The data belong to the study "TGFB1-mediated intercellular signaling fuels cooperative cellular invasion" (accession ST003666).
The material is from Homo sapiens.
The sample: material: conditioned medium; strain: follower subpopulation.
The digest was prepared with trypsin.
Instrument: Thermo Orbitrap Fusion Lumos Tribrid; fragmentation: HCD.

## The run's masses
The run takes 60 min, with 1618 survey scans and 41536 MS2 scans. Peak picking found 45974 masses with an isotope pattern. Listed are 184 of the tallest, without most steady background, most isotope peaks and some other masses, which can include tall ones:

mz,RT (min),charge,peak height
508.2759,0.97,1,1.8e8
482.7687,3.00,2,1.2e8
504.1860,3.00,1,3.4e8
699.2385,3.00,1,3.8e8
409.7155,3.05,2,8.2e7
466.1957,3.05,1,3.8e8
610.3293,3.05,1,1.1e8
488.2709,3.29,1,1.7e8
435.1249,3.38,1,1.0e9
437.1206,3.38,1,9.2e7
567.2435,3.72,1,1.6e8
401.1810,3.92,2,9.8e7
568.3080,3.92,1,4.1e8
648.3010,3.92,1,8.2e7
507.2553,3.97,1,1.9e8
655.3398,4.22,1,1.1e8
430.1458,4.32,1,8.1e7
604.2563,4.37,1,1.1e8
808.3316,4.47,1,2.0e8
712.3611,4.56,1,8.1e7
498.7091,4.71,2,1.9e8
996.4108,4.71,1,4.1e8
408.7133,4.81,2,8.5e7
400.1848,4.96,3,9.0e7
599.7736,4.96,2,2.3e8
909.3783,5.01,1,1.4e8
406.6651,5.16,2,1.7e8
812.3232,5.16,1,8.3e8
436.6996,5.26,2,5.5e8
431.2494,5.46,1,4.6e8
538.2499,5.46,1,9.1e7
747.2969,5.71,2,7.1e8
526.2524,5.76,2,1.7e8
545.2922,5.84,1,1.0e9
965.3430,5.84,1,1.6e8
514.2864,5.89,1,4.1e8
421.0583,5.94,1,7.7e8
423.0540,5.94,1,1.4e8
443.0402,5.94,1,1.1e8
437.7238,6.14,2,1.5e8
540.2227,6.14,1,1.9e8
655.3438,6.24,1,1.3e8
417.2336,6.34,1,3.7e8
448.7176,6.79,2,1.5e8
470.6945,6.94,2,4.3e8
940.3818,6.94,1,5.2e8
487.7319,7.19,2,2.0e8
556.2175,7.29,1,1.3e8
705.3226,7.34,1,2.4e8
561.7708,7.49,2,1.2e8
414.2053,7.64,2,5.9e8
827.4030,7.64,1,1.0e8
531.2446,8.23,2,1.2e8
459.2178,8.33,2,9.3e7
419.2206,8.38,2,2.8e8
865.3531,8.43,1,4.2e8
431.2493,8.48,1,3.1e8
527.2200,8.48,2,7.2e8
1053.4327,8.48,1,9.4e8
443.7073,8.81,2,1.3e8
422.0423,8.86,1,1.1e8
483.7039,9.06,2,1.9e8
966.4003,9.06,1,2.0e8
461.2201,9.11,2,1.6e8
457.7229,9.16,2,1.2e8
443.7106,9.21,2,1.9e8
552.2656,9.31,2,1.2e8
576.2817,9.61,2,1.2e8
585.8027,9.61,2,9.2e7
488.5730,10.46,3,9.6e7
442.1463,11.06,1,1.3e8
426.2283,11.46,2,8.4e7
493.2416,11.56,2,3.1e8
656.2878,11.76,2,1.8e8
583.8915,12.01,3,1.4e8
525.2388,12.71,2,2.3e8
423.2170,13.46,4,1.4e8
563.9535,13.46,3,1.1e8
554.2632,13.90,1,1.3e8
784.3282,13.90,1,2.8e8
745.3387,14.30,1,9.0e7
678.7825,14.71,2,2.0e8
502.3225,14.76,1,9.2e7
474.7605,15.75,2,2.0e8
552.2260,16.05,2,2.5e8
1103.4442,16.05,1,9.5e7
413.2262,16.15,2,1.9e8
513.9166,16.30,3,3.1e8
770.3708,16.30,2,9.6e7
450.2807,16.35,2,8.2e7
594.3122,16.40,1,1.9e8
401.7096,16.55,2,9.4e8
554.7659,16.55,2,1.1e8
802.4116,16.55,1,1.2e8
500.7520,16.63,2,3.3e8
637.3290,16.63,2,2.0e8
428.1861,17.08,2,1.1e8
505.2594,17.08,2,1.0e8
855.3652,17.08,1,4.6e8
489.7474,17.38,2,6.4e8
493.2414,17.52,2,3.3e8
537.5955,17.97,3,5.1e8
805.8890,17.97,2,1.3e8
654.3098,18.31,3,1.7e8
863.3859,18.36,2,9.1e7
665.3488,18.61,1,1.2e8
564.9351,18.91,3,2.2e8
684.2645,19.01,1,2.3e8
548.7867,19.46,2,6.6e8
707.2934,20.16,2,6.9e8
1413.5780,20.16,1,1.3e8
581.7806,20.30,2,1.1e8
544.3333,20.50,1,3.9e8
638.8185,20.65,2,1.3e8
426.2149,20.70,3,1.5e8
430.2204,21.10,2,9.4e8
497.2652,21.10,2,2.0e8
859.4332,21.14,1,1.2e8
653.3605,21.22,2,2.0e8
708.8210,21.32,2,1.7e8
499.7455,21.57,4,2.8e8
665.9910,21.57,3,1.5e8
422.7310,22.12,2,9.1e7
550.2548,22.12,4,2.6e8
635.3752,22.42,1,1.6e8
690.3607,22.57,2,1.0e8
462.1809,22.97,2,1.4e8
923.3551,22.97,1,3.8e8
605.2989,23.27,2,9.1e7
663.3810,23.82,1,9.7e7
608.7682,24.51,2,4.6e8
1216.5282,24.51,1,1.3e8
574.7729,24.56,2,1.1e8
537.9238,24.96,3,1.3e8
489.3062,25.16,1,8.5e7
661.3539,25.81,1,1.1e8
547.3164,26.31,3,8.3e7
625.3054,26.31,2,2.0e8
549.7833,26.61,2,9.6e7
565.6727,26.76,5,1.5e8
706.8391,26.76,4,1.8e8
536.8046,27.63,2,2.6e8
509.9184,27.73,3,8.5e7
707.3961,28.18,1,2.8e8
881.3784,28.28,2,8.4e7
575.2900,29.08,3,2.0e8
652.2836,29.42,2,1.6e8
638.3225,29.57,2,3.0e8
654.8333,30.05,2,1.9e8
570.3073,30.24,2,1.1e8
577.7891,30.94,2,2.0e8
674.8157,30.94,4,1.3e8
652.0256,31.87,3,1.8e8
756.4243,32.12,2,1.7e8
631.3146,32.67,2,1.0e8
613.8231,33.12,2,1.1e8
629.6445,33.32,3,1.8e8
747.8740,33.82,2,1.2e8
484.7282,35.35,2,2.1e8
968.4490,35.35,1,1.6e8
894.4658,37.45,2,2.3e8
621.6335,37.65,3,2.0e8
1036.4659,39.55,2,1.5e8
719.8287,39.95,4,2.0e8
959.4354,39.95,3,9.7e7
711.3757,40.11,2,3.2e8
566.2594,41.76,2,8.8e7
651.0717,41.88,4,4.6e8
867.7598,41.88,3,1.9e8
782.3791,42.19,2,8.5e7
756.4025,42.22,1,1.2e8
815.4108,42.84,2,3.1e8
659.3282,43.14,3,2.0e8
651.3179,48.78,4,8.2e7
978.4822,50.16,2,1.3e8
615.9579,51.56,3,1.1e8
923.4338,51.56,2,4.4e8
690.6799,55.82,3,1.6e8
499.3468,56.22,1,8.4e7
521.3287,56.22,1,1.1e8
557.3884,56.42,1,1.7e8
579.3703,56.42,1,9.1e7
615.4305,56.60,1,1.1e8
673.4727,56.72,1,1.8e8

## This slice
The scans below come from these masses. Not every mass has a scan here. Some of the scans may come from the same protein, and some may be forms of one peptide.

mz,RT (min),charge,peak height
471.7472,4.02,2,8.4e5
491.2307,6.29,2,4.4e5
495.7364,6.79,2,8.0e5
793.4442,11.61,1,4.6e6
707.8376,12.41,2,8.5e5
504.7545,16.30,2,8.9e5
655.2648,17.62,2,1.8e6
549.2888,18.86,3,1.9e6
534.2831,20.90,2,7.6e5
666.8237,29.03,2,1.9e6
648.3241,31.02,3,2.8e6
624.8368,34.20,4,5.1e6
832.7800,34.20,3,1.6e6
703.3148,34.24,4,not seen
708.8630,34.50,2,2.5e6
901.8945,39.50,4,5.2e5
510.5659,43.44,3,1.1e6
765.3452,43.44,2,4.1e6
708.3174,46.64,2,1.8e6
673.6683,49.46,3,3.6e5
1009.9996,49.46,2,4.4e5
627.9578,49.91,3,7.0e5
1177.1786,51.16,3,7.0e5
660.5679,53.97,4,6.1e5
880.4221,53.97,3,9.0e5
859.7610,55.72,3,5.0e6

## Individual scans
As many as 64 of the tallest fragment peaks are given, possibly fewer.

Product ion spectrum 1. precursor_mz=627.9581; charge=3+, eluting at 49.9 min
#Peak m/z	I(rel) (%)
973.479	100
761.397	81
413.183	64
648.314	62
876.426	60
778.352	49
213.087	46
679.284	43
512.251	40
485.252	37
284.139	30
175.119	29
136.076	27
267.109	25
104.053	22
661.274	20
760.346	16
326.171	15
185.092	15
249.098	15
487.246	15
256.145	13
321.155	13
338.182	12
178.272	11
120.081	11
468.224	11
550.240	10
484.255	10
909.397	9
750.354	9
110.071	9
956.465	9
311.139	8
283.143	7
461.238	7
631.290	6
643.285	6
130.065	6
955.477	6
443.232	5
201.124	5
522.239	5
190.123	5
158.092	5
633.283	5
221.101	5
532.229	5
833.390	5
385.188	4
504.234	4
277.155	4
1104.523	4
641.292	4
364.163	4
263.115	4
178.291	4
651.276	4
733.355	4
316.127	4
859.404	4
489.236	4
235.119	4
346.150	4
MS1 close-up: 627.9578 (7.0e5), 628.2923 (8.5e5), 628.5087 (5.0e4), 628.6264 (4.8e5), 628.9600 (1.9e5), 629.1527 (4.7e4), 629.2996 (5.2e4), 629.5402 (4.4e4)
Proposed peptides:
* EHPWEVMPDLYFYR: 99%
Protein: Small ribosomal subunit protein uS2 (RPSA, P08865) (or a close relative)
Ions assigned: 175.119 y1+, 338.182 y2+, 485.252 y3+, 648.314 y4+, 761.397 y5+, 876.426 y6+, 973.479 y7+, 487.246 y7++, 1104.523 y8+, 267.109 b2+, 364.163 b3+, 550.240 b4+, 679.284 b5+, 778.352 b6+, 909.397 b7+, 158.092 y1-NH3+, 321.155 y2-NH3+, 468.224 y3-NH3+, 631.290 y4-NH3+, 859.404 y6-NH3+, 955.477 y7-H2O+, 956.465 y7-NH3+, 249.098 b2-H2O+, 346.150 b3-H2O+, 532.229 b4-H2O+, 661.274 b5-H2O+, 760.346 b6-H2O+, 750.354 a6+, 185.092 internal-PD-CO, 213.087 internal-PD, 235.119 internal-HP, 256.145 internal-PW-CO, 277.155 internal-LY, 283.143 internal-YF-CO, 284.139 internal-PW, 311.139 internal-YF, 316.127 internal-WE, 326.171 internal-PDL, 413.183 internal-PWE, 489.236 internal-PDLY, 512.251 internal-PWEV, 104.053 imm. M, 110.071 imm. H, 120.081 imm. F, 136.076 imm. Y

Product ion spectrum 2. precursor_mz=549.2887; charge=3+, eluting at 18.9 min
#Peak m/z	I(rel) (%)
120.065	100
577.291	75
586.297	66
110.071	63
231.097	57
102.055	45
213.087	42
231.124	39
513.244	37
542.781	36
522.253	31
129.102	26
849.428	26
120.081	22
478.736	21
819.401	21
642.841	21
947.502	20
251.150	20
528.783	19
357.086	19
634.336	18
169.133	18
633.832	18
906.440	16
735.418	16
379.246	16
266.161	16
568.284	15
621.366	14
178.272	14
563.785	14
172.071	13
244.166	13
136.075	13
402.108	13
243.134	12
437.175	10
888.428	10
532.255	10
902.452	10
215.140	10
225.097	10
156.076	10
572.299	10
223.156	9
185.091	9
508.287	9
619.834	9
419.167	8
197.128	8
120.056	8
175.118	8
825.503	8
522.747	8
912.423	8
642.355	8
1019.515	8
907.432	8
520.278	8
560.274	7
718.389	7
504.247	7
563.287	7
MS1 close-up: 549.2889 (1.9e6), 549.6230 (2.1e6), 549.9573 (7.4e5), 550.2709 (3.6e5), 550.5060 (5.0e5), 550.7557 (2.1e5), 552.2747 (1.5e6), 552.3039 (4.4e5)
Proposed peptides:
* KHLEINPDHSIIET: 99%
Protein: Heat shock protein HSP 90-alpha (HSP90AA1, P07900)
Ions assigned: 120.065 y1+, 513.244 y9++, 266.161 b2+, 379.246 b3+, 508.287 b4+, 621.366 b5+, 735.418 b6+, 947.502 b8+, 542.781 b9++, 586.297 b10++, 642.841 b11++, 102.055 y1-H2O+, 231.097 y2-H2O+, 504.247 y9-H2O++, 718.389 b6-NH3+, 577.291 b10-H2O++, 633.832 b11-H2O++, 634.336 b11-NH3++, 185.091 internal-PD-CO, 213.087 internal-PD, 215.140 internal-LE-CO, 223.156 internal-HL-CO, 225.097 internal-HS, 243.134 internal-LE, 251.150 internal-HL, 437.175 internal-PDHS, 110.071 imm. H

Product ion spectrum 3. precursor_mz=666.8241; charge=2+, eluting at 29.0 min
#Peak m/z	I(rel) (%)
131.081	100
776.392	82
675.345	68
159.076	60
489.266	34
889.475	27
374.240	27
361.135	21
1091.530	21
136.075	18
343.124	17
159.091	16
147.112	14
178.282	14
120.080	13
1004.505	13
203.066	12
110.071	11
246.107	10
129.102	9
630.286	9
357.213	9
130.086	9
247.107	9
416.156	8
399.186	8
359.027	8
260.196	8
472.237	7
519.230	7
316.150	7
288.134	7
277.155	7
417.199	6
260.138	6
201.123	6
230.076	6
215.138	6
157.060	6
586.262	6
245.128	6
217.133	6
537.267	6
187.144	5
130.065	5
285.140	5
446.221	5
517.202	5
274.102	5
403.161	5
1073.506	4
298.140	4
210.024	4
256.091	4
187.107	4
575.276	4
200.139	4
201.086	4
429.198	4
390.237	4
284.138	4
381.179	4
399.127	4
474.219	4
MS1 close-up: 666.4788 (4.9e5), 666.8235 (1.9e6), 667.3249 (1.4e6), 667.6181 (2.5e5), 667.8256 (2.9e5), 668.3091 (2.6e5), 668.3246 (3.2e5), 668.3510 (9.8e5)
Proposed peptides:
* GSPSEVFEIDPR: 60%
* SSIEYDTYNLK: 15%
Protein: Cadherin EGF LAG seven-pass G-type receptor 2 (CELSR2, Q9HCU4), if the peptide is right
Ions assigned (top candidate): 776.392 y6+, 1004.505 y8+, 1091.530 y9+, 1073.506 y9-H2O+, 537.267 y9-H2O++, 120.080 imm. F

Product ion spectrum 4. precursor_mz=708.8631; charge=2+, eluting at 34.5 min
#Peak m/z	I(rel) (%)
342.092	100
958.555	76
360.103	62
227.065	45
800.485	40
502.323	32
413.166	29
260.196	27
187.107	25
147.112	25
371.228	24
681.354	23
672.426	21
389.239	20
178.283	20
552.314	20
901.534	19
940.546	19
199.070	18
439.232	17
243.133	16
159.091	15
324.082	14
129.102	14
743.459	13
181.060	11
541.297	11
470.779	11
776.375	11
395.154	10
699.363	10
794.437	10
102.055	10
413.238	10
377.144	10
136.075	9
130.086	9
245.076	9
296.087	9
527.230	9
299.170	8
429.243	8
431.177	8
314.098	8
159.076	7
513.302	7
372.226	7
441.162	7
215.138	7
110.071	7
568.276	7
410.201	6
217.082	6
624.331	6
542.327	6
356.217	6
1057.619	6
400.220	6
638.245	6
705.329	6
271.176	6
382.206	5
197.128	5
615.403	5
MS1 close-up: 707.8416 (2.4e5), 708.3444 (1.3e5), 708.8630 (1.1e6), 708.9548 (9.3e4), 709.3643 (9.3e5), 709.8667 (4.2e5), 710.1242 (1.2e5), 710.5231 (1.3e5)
Proposed peptides:
* EDDVGTGAGLLEIK: 99%
Protein: T-complex protein 1 subunit gamma (CCT3, P49368)
Ions assigned: 147.112 y1+, 260.196 y2+, 389.239 y3+, 502.323 y4+, 615.403 y5+, 672.426 y6+, 743.459 y7+, 800.485 y8+, 901.534 y9+, 958.555 y10+, 1057.619 y11+, 245.076 b2+, 360.103 b3+, 129.102 y1-H2O+, 130.086 y1-NH3+, 371.228 y3-H2O+, 940.546 y10-H2O+, 470.779 y10-H2O++, 227.065 b2-H2O+, 342.092 b3-H2O+, 441.162 b4-H2O+, 102.055 a1+, 217.082 a2+, 159.076 internal-GT, 215.138 internal-LE-CO, 243.133 internal-LE, 299.170 internal-GAGL, 356.217 internal-LLE, 413.238 internal-GLLE

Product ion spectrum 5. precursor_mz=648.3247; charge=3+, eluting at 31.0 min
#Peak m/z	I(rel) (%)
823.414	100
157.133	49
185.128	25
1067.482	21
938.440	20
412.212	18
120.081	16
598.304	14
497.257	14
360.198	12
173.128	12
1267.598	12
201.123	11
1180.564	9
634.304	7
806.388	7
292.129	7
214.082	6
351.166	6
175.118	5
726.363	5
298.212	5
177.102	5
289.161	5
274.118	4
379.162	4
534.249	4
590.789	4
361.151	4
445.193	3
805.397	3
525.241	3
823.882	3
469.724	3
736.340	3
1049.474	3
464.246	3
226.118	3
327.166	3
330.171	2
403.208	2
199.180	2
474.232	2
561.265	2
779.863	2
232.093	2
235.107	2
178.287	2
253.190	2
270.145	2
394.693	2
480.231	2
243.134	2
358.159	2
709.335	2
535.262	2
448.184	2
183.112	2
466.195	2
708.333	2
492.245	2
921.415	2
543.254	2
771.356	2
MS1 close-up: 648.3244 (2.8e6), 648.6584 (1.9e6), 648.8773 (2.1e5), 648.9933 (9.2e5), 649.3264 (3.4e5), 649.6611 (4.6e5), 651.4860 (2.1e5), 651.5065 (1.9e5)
Proposed peptides:
* ALLSSGFSLEDPQTHANR: 99%
Protein: Heat shock protein HSP 90-alpha (HSP90AA1, P07900)
Ions assigned: 175.118 y1+, 289.161 y2+, 360.198 y3+, 497.257 y4+, 598.304 y5+, 726.363 y6+, 823.414 y7+, 412.212 y7++, 938.440 y8+, 469.724 y8++, 1067.482 y9+, 534.249 y9++, 1180.564 y10+, 590.789 y10++, 1267.598 y11+, 634.304 y11++, 779.863 y14++, 185.128 b2+, 298.212 b3+, 480.231 y4-NH3+, 709.335 y6-NH3+, 805.397 y7-H2O+, 806.388 y7-NH3+, 403.208 y7-H2O++, 921.415 y8-NH3+, 1049.474 y9-H2O+, 525.241 y9-H2O++, 771.356 y14-NH3++, 157.133 a2+, 173.128 internal-LS-CO, 183.112 internal-LS-H2O, 201.123 internal-LS, 214.082 internal-SSG-H2O, 226.118 internal-PQ, 232.093 internal-SSG, 235.107 internal-FS, 243.134 internal-LE, 274.118 internal-SGF-H2O, 292.129 internal-SGF, 327.166 internal-PQT, 358.159 internal-LED, 379.162 internal-SSGF, 445.193 internal-SLED, 535.262 internal-PQTHA, 120.081 imm. F

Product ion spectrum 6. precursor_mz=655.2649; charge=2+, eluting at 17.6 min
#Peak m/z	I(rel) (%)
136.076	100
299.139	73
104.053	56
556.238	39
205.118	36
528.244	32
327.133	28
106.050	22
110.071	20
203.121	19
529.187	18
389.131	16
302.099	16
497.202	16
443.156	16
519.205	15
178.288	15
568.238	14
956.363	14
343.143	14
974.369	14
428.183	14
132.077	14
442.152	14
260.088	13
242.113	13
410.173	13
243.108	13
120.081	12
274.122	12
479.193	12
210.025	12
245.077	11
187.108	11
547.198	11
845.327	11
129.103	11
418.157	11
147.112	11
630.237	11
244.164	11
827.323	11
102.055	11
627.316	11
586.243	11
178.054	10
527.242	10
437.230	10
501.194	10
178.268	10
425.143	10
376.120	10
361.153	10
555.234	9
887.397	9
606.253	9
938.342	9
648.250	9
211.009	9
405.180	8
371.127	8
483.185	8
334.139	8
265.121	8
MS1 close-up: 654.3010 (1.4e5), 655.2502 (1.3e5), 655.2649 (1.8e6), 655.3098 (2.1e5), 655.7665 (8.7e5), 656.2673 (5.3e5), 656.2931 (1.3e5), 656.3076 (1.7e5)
Proposed peptides:
* YYTSASGDEMVS: 99%
Protein: Heat shock protein HSP 90-alpha (HSP90AA1, P07900)
Ions assigned: 106.050 y1+, 205.118 y2+, 327.133 b2+, 428.183 b3+, 586.243 b5+, 845.327 b8+, 974.369 b9+, 187.108 y2-H2O+, 410.173 b3-H2O+, 497.202 b4-H2O+, 568.238 b5-H2O+, 827.323 b8-H2O+, 956.363 b9-H2O+, 299.139 a2+, 245.077 internal-DE, 260.088 internal-SGD, 302.099 internal-GDE, 376.120 internal-DEM, 389.131 internal-SGDE, 102.055 imm. E, 104.053 imm. M, 136.076 imm. Y

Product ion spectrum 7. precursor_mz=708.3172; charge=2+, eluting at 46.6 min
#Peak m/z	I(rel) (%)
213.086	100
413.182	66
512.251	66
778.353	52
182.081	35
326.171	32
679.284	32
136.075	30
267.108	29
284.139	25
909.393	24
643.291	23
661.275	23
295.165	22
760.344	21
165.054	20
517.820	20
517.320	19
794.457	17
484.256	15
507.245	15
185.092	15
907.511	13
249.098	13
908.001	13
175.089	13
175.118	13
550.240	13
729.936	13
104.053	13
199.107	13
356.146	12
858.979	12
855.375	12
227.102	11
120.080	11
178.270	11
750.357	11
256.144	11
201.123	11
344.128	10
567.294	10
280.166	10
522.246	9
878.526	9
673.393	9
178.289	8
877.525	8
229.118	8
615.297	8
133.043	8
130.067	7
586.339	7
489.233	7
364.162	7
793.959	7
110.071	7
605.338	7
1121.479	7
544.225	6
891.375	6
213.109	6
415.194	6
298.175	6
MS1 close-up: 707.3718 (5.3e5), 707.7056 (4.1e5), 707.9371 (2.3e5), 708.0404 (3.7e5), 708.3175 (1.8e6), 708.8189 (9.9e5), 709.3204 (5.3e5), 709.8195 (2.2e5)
Compared with scan 1, the neutral mass is about 466.23 Da lighter. Recurring here: scan 1's b2+, b3+, b4+, b5+, b6+ and b7+. Shifted by that mass: scan 1's y4+ to 182.081 (y1+ here), y5+ to 295.165 (y2+ here), y7+ to 507.245 (y4+ here).
Proposed peptides:
* EHPWEVMPDLY: 99%
Protein: Small ribosomal subunit protein uS2 (RPSA, P08865) (or a close relative)
Ions assigned: 182.081 y1+, 295.165 y2+, 507.245 y4+, 267.108 b2+, 364.162 b3+, 550.240 b4+, 679.284 b5+, 778.353 b6+, 909.393 b7+, 1121.479 b9+, 489.233 y4-H2O+, 249.098 b2-H2O+, 661.275 b5-H2O+, 760.344 b6-H2O+, 891.375 b7-H2O+, 522.246 a4+, 750.357 a6+, 326.171 internal-PDL, 344.128 internal-MPD, 413.182 internal-PWE, 415.194 internal-WEV, 512.251 internal-PWEV, 643.291 internal-PWEVM, 104.053 imm. M, 110.071 imm. H, 136.075 imm. Y

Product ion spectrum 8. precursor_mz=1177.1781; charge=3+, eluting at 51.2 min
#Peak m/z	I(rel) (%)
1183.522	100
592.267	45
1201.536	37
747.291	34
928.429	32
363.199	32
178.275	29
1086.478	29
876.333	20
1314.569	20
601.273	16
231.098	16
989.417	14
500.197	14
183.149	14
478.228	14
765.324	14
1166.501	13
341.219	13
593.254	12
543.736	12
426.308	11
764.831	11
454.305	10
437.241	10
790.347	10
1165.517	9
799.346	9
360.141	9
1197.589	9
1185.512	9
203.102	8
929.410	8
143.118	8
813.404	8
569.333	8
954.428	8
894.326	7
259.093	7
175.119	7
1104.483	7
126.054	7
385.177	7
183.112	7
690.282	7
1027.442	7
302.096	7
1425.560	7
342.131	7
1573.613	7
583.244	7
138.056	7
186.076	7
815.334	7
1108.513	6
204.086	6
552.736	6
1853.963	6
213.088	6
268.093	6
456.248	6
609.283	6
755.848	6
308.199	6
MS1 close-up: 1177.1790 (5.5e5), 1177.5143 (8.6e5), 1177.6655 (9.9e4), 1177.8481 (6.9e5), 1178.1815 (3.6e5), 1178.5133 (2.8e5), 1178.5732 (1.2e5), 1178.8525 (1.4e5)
Proposed peptides: not identified

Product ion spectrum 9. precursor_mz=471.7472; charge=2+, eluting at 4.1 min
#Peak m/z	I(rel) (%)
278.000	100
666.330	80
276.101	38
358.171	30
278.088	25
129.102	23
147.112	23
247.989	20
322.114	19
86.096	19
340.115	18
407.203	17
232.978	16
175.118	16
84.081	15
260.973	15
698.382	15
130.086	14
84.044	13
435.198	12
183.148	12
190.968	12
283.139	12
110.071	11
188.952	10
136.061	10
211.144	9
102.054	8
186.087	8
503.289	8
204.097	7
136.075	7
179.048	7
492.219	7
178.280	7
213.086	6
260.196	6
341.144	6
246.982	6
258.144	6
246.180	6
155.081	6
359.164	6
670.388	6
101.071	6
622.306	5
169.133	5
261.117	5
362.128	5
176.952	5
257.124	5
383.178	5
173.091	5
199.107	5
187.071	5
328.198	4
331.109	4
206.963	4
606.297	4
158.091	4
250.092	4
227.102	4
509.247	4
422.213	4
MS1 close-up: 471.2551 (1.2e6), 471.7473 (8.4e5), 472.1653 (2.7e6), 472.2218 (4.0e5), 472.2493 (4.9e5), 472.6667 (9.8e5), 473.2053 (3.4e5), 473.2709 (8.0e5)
Proposed peptides:
* VPEAVGDQK: 40%
* QPDVNELK: 10%
Protein: Cysteine--tRNA ligase, cytoplasmic (CARS1, P49589), if the peptide is right
Ions assigned (top candidate): 147.112 y1+, 422.213 y8++, 129.102 y1-H2O+, 130.086 y1-NH3+, 258.144 y2-NH3+, 169.133 a2+, 84.044 imm. E-H2O, 84.081 imm. K-NH3, 101.071 imm. Q, 102.054 imm. E

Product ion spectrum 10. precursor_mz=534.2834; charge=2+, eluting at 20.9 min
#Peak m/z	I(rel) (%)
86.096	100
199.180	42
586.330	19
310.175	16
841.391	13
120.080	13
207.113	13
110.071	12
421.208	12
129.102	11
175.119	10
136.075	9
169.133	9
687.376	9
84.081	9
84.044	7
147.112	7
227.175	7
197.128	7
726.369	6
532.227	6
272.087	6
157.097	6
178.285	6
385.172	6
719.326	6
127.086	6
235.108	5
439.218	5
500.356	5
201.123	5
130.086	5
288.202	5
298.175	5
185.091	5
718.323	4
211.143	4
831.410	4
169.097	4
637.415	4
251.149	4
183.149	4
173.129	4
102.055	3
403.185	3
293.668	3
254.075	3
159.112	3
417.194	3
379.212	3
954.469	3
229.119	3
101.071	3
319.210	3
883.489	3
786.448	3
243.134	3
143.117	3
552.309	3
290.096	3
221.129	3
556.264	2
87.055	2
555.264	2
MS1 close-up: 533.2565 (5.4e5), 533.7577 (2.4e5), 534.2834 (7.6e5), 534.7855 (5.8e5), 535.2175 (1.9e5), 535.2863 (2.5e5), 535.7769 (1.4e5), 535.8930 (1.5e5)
Proposed peptides:
* LLDSSLEYK: 99%
Protein: T-complex protein 1 subunit gamma (CCT3, P49368)
Ions assigned: 147.112 y1+, 310.175 y2+, 439.218 y3+, 552.309 y4+, 726.369 y6+, 841.391 y7+, 954.469 y8+, 227.175 b2+, 129.102 y1-H2O+, 130.086 y1-NH3+, 421.208 y3-H2O+, 199.180 a2+, 173.129 internal-SL-CO, 201.123 internal-SL, 229.119 internal-LD, 243.134 internal-LE, 272.087 internal-DSS-H2O, 290.096 internal-DSS, 403.185 internal-LDSS, 84.044 imm. E-H2O, 84.081 imm. K-NH3, 86.096 imm. L/I, 102.055 imm. E, 136.075 imm. Y

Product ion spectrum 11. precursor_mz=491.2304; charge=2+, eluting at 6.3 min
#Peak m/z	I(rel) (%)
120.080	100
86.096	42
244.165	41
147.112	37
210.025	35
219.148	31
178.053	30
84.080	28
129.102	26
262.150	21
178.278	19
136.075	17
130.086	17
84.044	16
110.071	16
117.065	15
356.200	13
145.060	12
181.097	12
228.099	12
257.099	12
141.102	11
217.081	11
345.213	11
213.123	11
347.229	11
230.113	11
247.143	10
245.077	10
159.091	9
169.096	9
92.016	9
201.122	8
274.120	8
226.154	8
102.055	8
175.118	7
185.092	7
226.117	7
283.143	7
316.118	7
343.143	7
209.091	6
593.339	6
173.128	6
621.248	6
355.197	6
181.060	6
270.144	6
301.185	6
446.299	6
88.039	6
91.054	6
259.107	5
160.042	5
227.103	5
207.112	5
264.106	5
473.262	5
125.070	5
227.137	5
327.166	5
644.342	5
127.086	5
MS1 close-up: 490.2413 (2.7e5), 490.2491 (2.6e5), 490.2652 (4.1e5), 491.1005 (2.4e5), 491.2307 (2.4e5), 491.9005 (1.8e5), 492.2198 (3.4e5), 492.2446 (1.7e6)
Proposed peptides:
* SGDEM[Oxidation]VSLK: 85%
Protein: Heat shock protein HSP 90-alpha (HSP90AA1, P07900)
Ions assigned: 147.112 y1+, 347.229 y3+, 446.299 y4+, 593.339 y5+, 145.060 b2+, 129.102 y1-H2O+, 130.086 y1-NH3+, 117.065 a2+, 84.044 imm. E-H2O, 84.080 imm. K-NH3, 86.096 imm. L/I, 88.039 imm. D, 102.055 imm. E

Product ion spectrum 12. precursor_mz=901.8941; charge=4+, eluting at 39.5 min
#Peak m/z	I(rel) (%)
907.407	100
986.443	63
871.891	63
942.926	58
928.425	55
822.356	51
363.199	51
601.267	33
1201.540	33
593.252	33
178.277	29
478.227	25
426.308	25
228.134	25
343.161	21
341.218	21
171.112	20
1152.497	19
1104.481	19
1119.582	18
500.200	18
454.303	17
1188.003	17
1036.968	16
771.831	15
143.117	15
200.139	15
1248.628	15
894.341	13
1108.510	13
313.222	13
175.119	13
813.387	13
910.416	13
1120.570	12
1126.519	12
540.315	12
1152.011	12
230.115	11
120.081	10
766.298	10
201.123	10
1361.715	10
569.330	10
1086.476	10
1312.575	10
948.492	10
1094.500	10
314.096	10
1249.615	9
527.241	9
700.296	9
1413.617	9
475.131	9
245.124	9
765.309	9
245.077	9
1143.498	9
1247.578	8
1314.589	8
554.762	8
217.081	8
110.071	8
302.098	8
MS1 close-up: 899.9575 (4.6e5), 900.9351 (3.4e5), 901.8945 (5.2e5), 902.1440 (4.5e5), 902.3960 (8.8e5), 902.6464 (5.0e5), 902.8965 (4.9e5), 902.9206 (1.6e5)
Proposed peptides: unassigned

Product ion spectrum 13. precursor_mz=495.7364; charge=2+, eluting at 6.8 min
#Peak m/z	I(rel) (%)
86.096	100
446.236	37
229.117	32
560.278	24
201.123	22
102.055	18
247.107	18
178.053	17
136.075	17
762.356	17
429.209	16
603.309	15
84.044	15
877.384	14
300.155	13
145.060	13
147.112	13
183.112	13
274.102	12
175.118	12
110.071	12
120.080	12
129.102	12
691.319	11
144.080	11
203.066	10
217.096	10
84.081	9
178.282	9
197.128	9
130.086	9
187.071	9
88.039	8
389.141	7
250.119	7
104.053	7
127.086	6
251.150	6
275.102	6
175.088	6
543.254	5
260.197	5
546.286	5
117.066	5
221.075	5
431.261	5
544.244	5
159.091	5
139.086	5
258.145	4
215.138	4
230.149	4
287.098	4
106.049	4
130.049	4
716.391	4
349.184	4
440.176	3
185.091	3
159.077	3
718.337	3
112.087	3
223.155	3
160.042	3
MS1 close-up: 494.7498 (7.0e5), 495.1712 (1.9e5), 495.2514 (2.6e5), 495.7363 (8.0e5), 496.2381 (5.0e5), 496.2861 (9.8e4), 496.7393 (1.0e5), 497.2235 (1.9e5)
Proposed peptides:
* IDAMNPSSR: 99%
Protein: Eukaryotic translation initiation factor 3 subunit J (EIF3J, O75822)
Ions assigned: 175.118 y1+, 349.184 y3+, 446.236 y4+, 560.278 y5+, 691.319 y6+, 762.356 y7+, 877.384 y8+, 229.117 b2+, 300.155 b3+, 429.209 y4-NH3+, 543.254 y5-NH3+, 201.123 a2+, 159.077 internal-DA-CO, 185.091 internal-PS, 187.071 internal-DA, 86.096 imm. L/I, 88.039 imm. D, 104.053 imm. M, 112.087 imm. R-NH3

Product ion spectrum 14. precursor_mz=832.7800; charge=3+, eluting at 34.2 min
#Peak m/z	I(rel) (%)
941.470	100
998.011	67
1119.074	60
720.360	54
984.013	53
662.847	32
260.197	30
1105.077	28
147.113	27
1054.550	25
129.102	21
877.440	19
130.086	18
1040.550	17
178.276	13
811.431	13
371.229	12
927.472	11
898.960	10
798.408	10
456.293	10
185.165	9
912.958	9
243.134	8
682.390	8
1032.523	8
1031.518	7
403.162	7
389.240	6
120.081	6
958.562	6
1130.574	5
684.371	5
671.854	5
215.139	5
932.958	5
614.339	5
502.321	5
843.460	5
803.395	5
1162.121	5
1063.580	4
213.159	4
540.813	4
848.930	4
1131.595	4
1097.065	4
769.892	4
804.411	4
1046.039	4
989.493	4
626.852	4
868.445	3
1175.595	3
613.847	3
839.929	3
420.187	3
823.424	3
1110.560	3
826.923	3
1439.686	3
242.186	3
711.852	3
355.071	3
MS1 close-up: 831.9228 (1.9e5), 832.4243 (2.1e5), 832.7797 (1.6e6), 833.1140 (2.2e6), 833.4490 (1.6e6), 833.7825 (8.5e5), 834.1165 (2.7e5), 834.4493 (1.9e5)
Compared with scan 4, the neutral mass is about 1079.61 Da heavier. Recurring here: that scan's y1+, y2+, y3+, y4+ and y10+.
Proposed peptides:
* IVSRPEELREDDVGTGAGLLEIK: 99%
Protein: T-complex protein 1 subunit gamma (CCT3, P49368)
Ions assigned: 147.113 y1+, 260.197 y2+, 389.240 y3+, 502.321 y4+, 958.562 y10+, 843.460 y16++, 213.159 b2+, 456.293 b4+, 682.390 b6+, 811.431 b7+, 540.813 b9++, 662.847 b11++, 720.360 b12++, 769.892 b13++, 798.408 b14++, 848.930 b15++, 877.440 b16++, 912.958 b17++, 941.470 b18++, 998.011 b19++, 1054.550 b20++, 1119.074 b21++, 129.102 y1-H2O+, 130.086 y1-NH3+, 242.186 y2-H2O+, 371.229 y3-H2O+, 1063.580 b9-NH3+, 711.852 b12-NH3++, 839.929 b15-H2O++, 868.445 b16-H2O++, 932.958 b18-NH3++, 989.493 b19-NH3++, 1046.039 b20-NH3++, 1110.560 b21-NH3++, 185.165 a2+, 215.139 internal-EL-CO, 243.134 internal-EL

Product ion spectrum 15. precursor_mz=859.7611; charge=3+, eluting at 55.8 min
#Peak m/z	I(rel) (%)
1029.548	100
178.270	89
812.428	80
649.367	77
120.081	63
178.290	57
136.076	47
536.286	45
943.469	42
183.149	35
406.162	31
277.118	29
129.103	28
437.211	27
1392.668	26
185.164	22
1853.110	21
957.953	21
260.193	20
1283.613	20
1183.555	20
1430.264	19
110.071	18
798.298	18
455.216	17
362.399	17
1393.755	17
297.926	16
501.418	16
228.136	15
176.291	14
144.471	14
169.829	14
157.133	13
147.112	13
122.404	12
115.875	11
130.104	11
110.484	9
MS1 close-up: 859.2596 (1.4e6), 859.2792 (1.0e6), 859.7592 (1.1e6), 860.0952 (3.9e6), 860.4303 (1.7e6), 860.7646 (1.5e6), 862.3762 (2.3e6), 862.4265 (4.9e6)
Proposed peptides:
* HGLEVIYMIEPIDEYC[Carbamidomethyl]VQQLK: 90%
Protein: Heat shock protein HSP 90-alpha (HSP90AA1, P07900)
Ions assigned: 147.112 y1+, 260.193 y2+, 1392.668 y11+, 437.211 b4+, 536.286 b5+, 649.367 b6+, 812.428 b7+, 943.469 b8+, 129.103 y1-H2O+, 110.071 imm. H, 136.076 imm. Y

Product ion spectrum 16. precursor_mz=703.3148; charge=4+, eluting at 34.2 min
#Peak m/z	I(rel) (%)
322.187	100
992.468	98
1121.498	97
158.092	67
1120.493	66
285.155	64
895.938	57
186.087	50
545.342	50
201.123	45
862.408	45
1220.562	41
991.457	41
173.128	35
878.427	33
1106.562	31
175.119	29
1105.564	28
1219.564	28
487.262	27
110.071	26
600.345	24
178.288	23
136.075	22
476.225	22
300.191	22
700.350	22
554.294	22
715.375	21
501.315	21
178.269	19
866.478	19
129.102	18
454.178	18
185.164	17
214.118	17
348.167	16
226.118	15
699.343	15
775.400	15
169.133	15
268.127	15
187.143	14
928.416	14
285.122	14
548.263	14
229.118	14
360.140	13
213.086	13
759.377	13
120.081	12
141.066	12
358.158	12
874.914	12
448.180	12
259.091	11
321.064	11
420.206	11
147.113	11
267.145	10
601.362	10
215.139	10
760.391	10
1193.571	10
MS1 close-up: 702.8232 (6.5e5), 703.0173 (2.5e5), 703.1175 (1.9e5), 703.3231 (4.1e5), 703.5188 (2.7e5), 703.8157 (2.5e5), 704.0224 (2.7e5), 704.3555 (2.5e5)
Proposed peptides: unidentified

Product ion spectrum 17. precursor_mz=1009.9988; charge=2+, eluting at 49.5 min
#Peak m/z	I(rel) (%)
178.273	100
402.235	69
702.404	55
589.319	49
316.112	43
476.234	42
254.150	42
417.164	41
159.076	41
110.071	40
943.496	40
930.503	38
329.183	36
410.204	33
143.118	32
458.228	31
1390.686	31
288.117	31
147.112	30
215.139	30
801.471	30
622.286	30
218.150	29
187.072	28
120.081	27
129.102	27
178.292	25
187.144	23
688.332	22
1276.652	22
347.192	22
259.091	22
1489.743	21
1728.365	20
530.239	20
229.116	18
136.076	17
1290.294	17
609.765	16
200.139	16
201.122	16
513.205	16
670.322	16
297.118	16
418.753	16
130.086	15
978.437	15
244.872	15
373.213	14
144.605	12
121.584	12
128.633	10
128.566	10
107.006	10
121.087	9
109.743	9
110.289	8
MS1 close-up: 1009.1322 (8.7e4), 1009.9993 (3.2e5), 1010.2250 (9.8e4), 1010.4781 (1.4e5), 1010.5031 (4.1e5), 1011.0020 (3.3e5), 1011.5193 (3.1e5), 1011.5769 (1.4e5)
Proposed peptides:
* LTGEEVNSC[Carbamidomethyl]VEVLLEEAK: 99%
Protein: Cysteine--tRNA ligase, cytoplasmic (CARS1, P49589)
Ions assigned: 147.112 y1+, 218.150 y2+, 347.192 y3+, 476.234 y4+, 589.319 y5+, 702.404 y6+, 801.471 y7+, 1276.652 y11+, 1390.686 y12+, 1489.743 y13+, 215.139 b2+, 129.102 y1-H2O+, 130.086 y1-NH3+, 200.139 y2-H2O+, 201.122 y2-NH3+, 329.183 y3-H2O+, 458.228 y4-H2O+, 254.150 b3-H2O+, 187.144 a2+, 288.117 internal-TGE, 316.112 internal-GEE, 417.164 internal-TGEE

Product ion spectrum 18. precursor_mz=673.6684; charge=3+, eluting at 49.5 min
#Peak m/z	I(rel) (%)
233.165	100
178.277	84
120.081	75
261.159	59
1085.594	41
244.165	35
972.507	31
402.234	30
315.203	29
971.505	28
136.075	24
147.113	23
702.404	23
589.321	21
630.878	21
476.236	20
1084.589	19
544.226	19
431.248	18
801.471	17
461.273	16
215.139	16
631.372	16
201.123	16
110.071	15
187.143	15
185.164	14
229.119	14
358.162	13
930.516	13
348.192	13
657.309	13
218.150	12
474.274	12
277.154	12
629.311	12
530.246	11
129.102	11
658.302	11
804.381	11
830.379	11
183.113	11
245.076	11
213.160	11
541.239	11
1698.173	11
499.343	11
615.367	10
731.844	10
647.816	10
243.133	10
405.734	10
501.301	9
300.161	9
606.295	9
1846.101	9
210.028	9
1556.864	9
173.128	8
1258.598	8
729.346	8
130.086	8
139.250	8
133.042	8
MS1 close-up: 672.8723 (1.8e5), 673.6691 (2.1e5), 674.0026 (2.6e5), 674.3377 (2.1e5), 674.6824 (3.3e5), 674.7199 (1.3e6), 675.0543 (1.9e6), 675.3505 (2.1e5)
The same neutral mass as scan 17, in a different charge state and at about the same time. Recurring here: scan 17's b2+, y1+, y2+, y4+, y5+, y6+ and y7+.
Proposed peptides:
* LTGEEVNSC[Carbamidomethyl]VEVLLEEAK: 99%
Protein: Cysteine--tRNA ligase, cytoplasmic (CARS1, P49589)
Ions assigned: 147.113 y1+, 218.150 y2+, 476.236 y4+, 589.321 y5+, 702.404 y6+, 801.471 y7+, 930.516 y8+, 215.139 b2+, 530.246 b5+, 629.311 b6+, 129.102 y1-H2O+, 130.086 y1-NH3+, 201.123 y2-NH3+, 187.143 a2+, 244.165 a3+, 358.162 internal-EEV, 133.042 imm. C(cam)

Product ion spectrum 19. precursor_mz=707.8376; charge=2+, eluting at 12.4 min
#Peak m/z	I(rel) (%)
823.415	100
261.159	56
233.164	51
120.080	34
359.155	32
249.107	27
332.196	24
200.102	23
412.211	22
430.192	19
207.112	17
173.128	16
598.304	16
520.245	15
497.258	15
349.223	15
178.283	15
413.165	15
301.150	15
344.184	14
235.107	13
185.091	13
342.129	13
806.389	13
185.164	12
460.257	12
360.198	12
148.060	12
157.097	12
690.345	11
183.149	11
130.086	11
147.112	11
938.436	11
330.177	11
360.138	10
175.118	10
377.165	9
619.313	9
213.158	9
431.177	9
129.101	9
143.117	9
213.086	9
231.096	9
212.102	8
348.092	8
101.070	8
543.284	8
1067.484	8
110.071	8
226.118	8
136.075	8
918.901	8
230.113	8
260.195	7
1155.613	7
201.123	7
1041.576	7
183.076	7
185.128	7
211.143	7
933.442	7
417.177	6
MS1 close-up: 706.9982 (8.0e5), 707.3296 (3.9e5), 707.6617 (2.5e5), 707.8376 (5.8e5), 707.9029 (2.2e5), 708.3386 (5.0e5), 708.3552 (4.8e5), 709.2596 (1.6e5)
Compared with scan 5, the neutral mass is about 528.29 Da lighter. The peaks in common include that scan's y1+, y3+, y4+, y5+, y7+, y7++, y8+ and y9+.
Proposed peptides:
* FSLEDPQTHANR: 99%
Protein: Heat shock protein HSP 90-alpha (HSP90AA1, P07900)
Ions assigned: 175.118 y1+, 360.198 y3+, 497.258 y4+, 598.304 y5+, 823.415 y7+, 412.211 y7++, 938.436 y8+, 1067.484 y9+, 235.107 b2+, 806.389 y7-NH3+, 330.177 b3-H2O+, 207.112 a2+, 342.129 internal-EDP, 101.070 imm. Q, 110.071 imm. H, 120.080 imm. F

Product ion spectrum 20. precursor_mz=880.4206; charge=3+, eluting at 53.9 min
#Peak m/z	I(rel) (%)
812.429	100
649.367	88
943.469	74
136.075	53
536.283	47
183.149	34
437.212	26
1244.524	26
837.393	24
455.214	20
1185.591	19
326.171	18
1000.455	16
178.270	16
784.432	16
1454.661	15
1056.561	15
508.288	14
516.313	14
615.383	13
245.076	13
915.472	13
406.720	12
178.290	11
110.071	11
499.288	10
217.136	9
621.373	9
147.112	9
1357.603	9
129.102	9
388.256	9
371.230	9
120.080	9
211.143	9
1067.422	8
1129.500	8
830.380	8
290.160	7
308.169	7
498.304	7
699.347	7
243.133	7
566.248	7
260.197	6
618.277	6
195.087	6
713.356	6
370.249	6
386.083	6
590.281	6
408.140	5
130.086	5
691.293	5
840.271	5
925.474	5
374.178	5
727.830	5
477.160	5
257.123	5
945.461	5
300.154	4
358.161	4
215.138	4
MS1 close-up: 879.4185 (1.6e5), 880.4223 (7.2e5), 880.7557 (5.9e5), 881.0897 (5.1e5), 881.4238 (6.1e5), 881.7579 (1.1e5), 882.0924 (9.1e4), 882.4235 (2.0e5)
Compared with scan 15, this peptide measures about 61.98 Da heavier. The peaks in common include that scan's b4+, b5+, b6+, b7+, b8+, y1+ and y2+. Moved by the same mass: that scan's y11+ to 1454.661.
Proposed peptides:
* HGLEVIYMIEPIDEYC[Cysteinyl]VQQLK: 90%
Protein: Heat shock protein HSP 90-alpha (HSP90AA1, P07900)
Ions assigned: 147.112 y1+, 260.197 y2+, 388.256 y3+, 516.313 y4+, 615.383 y5+, 837.393 y6+, 1000.455 y7+, 1129.500 y8+, 1244.524 y9+, 1357.603 y10+, 1454.661 y11+, 727.830 y11++, 195.087 b2+, 308.169 b3+, 437.212 b4+, 536.283 b5+, 649.367 b6+, 812.429 b7+, 406.720 b7++, 943.469 b8+, 1056.561 b9+, 1185.591 b10+, 129.102 y1-H2O+, 130.086 y1-NH3+, 371.230 y3-NH3+, 498.304 y4-H2O+, 499.288 y4-NH3+, 290.160 b3-H2O+, 508.288 a5+, 621.373 a6+, 784.432 a7+, 915.472 a8+, 183.149 internal-PI-CO, 211.143 internal-PI, 215.138 internal-LE-CO, 243.133 internal-LE, 245.076 internal-DE, 257.123 internal-QQ, 300.154 internal-GLE, 326.171 internal-PID, 358.161 internal-IDE, 386.083 internal-YC[Cysteinyl], 408.140 internal-DEY, 455.214 internal-EPID, 618.277 internal-PIDEY, 110.071 imm. H, 136.075 imm. Y

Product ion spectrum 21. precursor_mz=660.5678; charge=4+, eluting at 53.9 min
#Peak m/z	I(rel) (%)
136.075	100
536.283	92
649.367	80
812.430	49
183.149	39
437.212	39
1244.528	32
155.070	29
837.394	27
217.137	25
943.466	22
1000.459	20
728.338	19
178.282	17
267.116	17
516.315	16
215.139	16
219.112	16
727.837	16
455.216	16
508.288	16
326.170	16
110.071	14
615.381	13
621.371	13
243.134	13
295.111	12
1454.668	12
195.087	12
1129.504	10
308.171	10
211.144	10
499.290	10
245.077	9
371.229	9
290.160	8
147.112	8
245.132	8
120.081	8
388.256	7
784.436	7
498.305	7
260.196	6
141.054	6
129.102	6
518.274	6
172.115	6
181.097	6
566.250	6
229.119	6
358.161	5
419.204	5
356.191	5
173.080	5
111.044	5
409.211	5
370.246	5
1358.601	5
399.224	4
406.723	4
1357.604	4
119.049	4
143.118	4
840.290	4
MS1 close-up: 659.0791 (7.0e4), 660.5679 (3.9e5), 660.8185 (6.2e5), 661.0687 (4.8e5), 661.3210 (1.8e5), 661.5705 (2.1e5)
Same neutral mass as scan 20, in a different charge state and at about the same time. Shared peaks include scan 20's y5+, y6+, y7+, y8+, y9+, y10+, y11+ and y11++.
Proposed peptides:
* HGLEVIYMIEPIDEYC[Cysteinyl]VQQLK: 90%
Protein: Heat shock protein HSP 90-alpha (HSP90AA1, P07900)
Ions assigned: 147.112 y1+, 260.196 y2+, 388.256 y3+, 516.315 y4+, 615.381 y5+, 837.394 y6+, 419.204 y6++, 1000.459 y7+, 1129.504 y8+, 1244.528 y9+, 1357.604 y10+, 1454.668 y11+, 727.837 y11++, 195.087 b2+, 308.171 b3+, 437.212 b4+, 219.112 b4++, 536.283 b5+, 649.367 b6+, 812.430 b7+, 406.723 b7++, 943.466 b8+, 129.102 y1-H2O+, 370.246 y3-H2O+, 371.229 y3-NH3+, 498.305 y4-H2O+, 499.290 y4-NH3+, 290.160 b3-H2O+, 518.274 b5-H2O+, 508.288 a5+, 621.371 a6+, 784.436 a7+, 183.149 internal-PI-CO, 211.144 internal-PI, 215.139 internal-LE-CO, 217.137 internal-MI-CO, 229.119 internal-EV, 243.134 internal-LE, 245.077 internal-DE, 245.132 internal-MI, 267.116 internal-YM-CO, 295.111 internal-YM, 326.170 internal-PID, 356.191 internal-VQQ, 358.161 internal-IDE, 399.224 internal-GLEV, 455.216 internal-EPID, 840.290 internal-PIDEYC[Cysteinyl], 110.071 imm. H, 136.075 imm. Y, 728.338 y11++ isotope, 1358.601 y10+ isotope

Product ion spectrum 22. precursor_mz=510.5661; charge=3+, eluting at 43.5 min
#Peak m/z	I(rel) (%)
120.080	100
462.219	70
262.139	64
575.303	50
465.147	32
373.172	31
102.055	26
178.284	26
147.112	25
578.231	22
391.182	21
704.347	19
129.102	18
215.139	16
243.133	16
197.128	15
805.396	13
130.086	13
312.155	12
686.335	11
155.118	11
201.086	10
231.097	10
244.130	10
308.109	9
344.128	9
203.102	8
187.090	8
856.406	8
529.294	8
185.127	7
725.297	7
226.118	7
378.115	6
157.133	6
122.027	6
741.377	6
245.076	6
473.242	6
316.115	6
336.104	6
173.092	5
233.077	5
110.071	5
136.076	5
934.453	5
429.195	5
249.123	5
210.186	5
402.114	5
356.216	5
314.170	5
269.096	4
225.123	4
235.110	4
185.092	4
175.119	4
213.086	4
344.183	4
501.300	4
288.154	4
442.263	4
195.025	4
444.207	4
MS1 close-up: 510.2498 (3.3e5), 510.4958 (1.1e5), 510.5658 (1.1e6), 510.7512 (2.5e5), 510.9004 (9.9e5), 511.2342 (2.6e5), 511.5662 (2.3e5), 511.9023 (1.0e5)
Proposed peptides:
* C[Cysteinyl]LELFTELAEDK: 85%
Protein: Heat shock protein HSP 90-alpha (HSP90AA1, P07900)
Ions assigned: 147.112 y1+, 262.139 y2+, 391.182 y3+, 462.219 y4+, 575.303 y5+, 288.154 y5++, 704.347 y6+, 805.396 y7+, 336.104 b2+, 465.147 b3+, 578.231 b4+, 725.297 b5+, 129.102 y1-H2O+, 130.086 y1-NH3+, 244.130 y2-H2O+, 373.172 y3-H2O+, 187.090 y3-H2O++, 444.207 y4-H2O+, 686.335 y6-H2O+, 934.453 y8-H2O+, 195.025 a1+, 308.109 a2+, 157.133 internal-LA-CO, 173.092 internal-AE-CO, 185.127 internal-LA, 201.086 internal-AE, 203.102 internal-TE-CO, 213.086 internal-TE-H2O, 215.139 internal-LE-CO, 225.123 internal-LE-H2O, 231.097 internal-TE, 243.133 internal-LE, 245.076 internal-ED, 249.123 internal-FT, 314.170 internal-ELA, 316.115 internal-AED, 344.183 internal-TEL, 356.216 internal-LEL, 429.195 internal-LAED, 102.055 imm. E, 120.080 imm. F

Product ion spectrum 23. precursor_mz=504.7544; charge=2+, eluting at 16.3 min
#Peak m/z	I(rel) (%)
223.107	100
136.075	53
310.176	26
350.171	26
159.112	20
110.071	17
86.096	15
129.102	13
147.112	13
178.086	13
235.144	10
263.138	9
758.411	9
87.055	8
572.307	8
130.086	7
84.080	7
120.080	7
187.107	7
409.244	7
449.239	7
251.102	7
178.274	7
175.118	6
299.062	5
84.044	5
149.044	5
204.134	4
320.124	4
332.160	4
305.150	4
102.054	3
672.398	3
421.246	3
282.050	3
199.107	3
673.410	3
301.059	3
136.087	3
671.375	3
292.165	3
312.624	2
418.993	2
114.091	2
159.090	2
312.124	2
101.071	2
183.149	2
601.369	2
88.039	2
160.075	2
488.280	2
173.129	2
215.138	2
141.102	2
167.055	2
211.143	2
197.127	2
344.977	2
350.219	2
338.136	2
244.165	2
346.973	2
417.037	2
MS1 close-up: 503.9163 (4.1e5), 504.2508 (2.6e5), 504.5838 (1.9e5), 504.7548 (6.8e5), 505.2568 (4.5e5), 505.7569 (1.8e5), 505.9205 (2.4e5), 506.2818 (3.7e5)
Proposed peptides:
* SYSVYVYK: 99%
Protein: Histone H2B type 1-D (H2BC5, P58876) (or a close relative)
Ions assigned: 147.112 y1+, 310.176 y2+, 409.244 y3+, 572.307 y4+, 671.375 y5+, 758.411 y6+, 251.102 b2+, 338.136 b3+, 129.102 y1-H2O+, 130.086 y1-NH3+, 292.165 y2-H2O+, 320.124 b3-H2O+, 223.107 a2+, 159.112 internal-SV-CO, 187.107 internal-SV, 235.144 internal-VY-CO, 263.138 internal-VY, 332.160 internal-YSV-H2O, 350.171 internal-YSV, 449.239 internal-SVYV, 84.080 imm. K-NH3, 136.075 imm. Y

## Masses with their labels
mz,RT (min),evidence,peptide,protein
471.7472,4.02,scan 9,VPEAVGDQK (only a guess),"CARS1, if the peptide is right"
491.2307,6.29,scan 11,SGDEM[Oxidation]VSLK,HSP90AA1
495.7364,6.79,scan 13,IDAMNPSSR,EIF3J
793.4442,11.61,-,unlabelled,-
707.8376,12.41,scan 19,FSLEDPQTHANR,HSP90AA1
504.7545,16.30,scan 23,SYSVYVYK,H2BC5 (or a close relative)
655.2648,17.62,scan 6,YYTSASGDEMVS,HSP90AA1
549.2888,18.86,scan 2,KHLEINPDHSIIET,HSP90AA1
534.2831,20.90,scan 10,LLDSSLEYK,CCT3
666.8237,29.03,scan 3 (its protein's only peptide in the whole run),GSPSEVFEIDPR (uncertain),"CELSR2, if the peptide is right (rests on one peptide)"
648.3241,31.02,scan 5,ALLSSGFSLEDPQTHANR,HSP90AA1
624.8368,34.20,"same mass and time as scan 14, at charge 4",IVSRPEELREDDVGTGAGLLEIK,CCT3
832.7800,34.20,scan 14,IVSRPEELREDDVGTGAGLLEIK,CCT3
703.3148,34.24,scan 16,unlabelled,-
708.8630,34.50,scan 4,EDDVGTGAGLLEIK,CCT3
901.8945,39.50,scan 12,unlabelled,-
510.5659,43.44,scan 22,C[Cysteinyl]LELFTELAEDK,HSP90AA1
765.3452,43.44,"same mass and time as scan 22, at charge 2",C[Cysteinyl]LELFTELAEDK,HSP90AA1
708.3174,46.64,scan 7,EHPWEVMPDLY,RPSA (or a close relative)
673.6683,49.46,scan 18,LTGEEVNSC[Carbamidomethyl]VEVLLEEAK,CARS1
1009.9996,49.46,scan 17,LTGEEVNSC[Carbamidomethyl]VEVLLEEAK,CARS1
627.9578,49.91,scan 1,EHPWEVMPDLYFYR,RPSA (or a close relative)
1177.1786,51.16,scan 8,unlabelled,-
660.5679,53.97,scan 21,HGLEVIYMIEPIDEYC[Cysteinyl]VQQLK,HSP90AA1
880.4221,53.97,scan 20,HGLEVIYMIEPIDEYC[Cysteinyl]VQQLK,HSP90AA1
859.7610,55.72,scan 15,HGLEVIYMIEPIDEYC[Carbamidomethyl]VQQLK,HSP90AA1

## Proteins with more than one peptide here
- Scans 1 and 7: 2 peptides of Small ribosomal subunit protein uS2 (RPSA, P08865). These scans cover residues 192-205 of its 295 residues. Each could also come from a close relative.
- Scans 2, 5, 6, 11, 15, 19, 20, 21 and 22: 7 peptides of Heat shock protein HSP 90-alpha (HSP90AA1, P07900). These scans cover residues 420-431, 465-478, 514-534, 632-645 and 670-687 of its 732 residues.
- Scans 4, 10 and 14: 3 peptides of T-complex protein 1 subunit gamma (CCT3, P49368). These scans cover residues 240-248 and 331-353 of its 545 residues.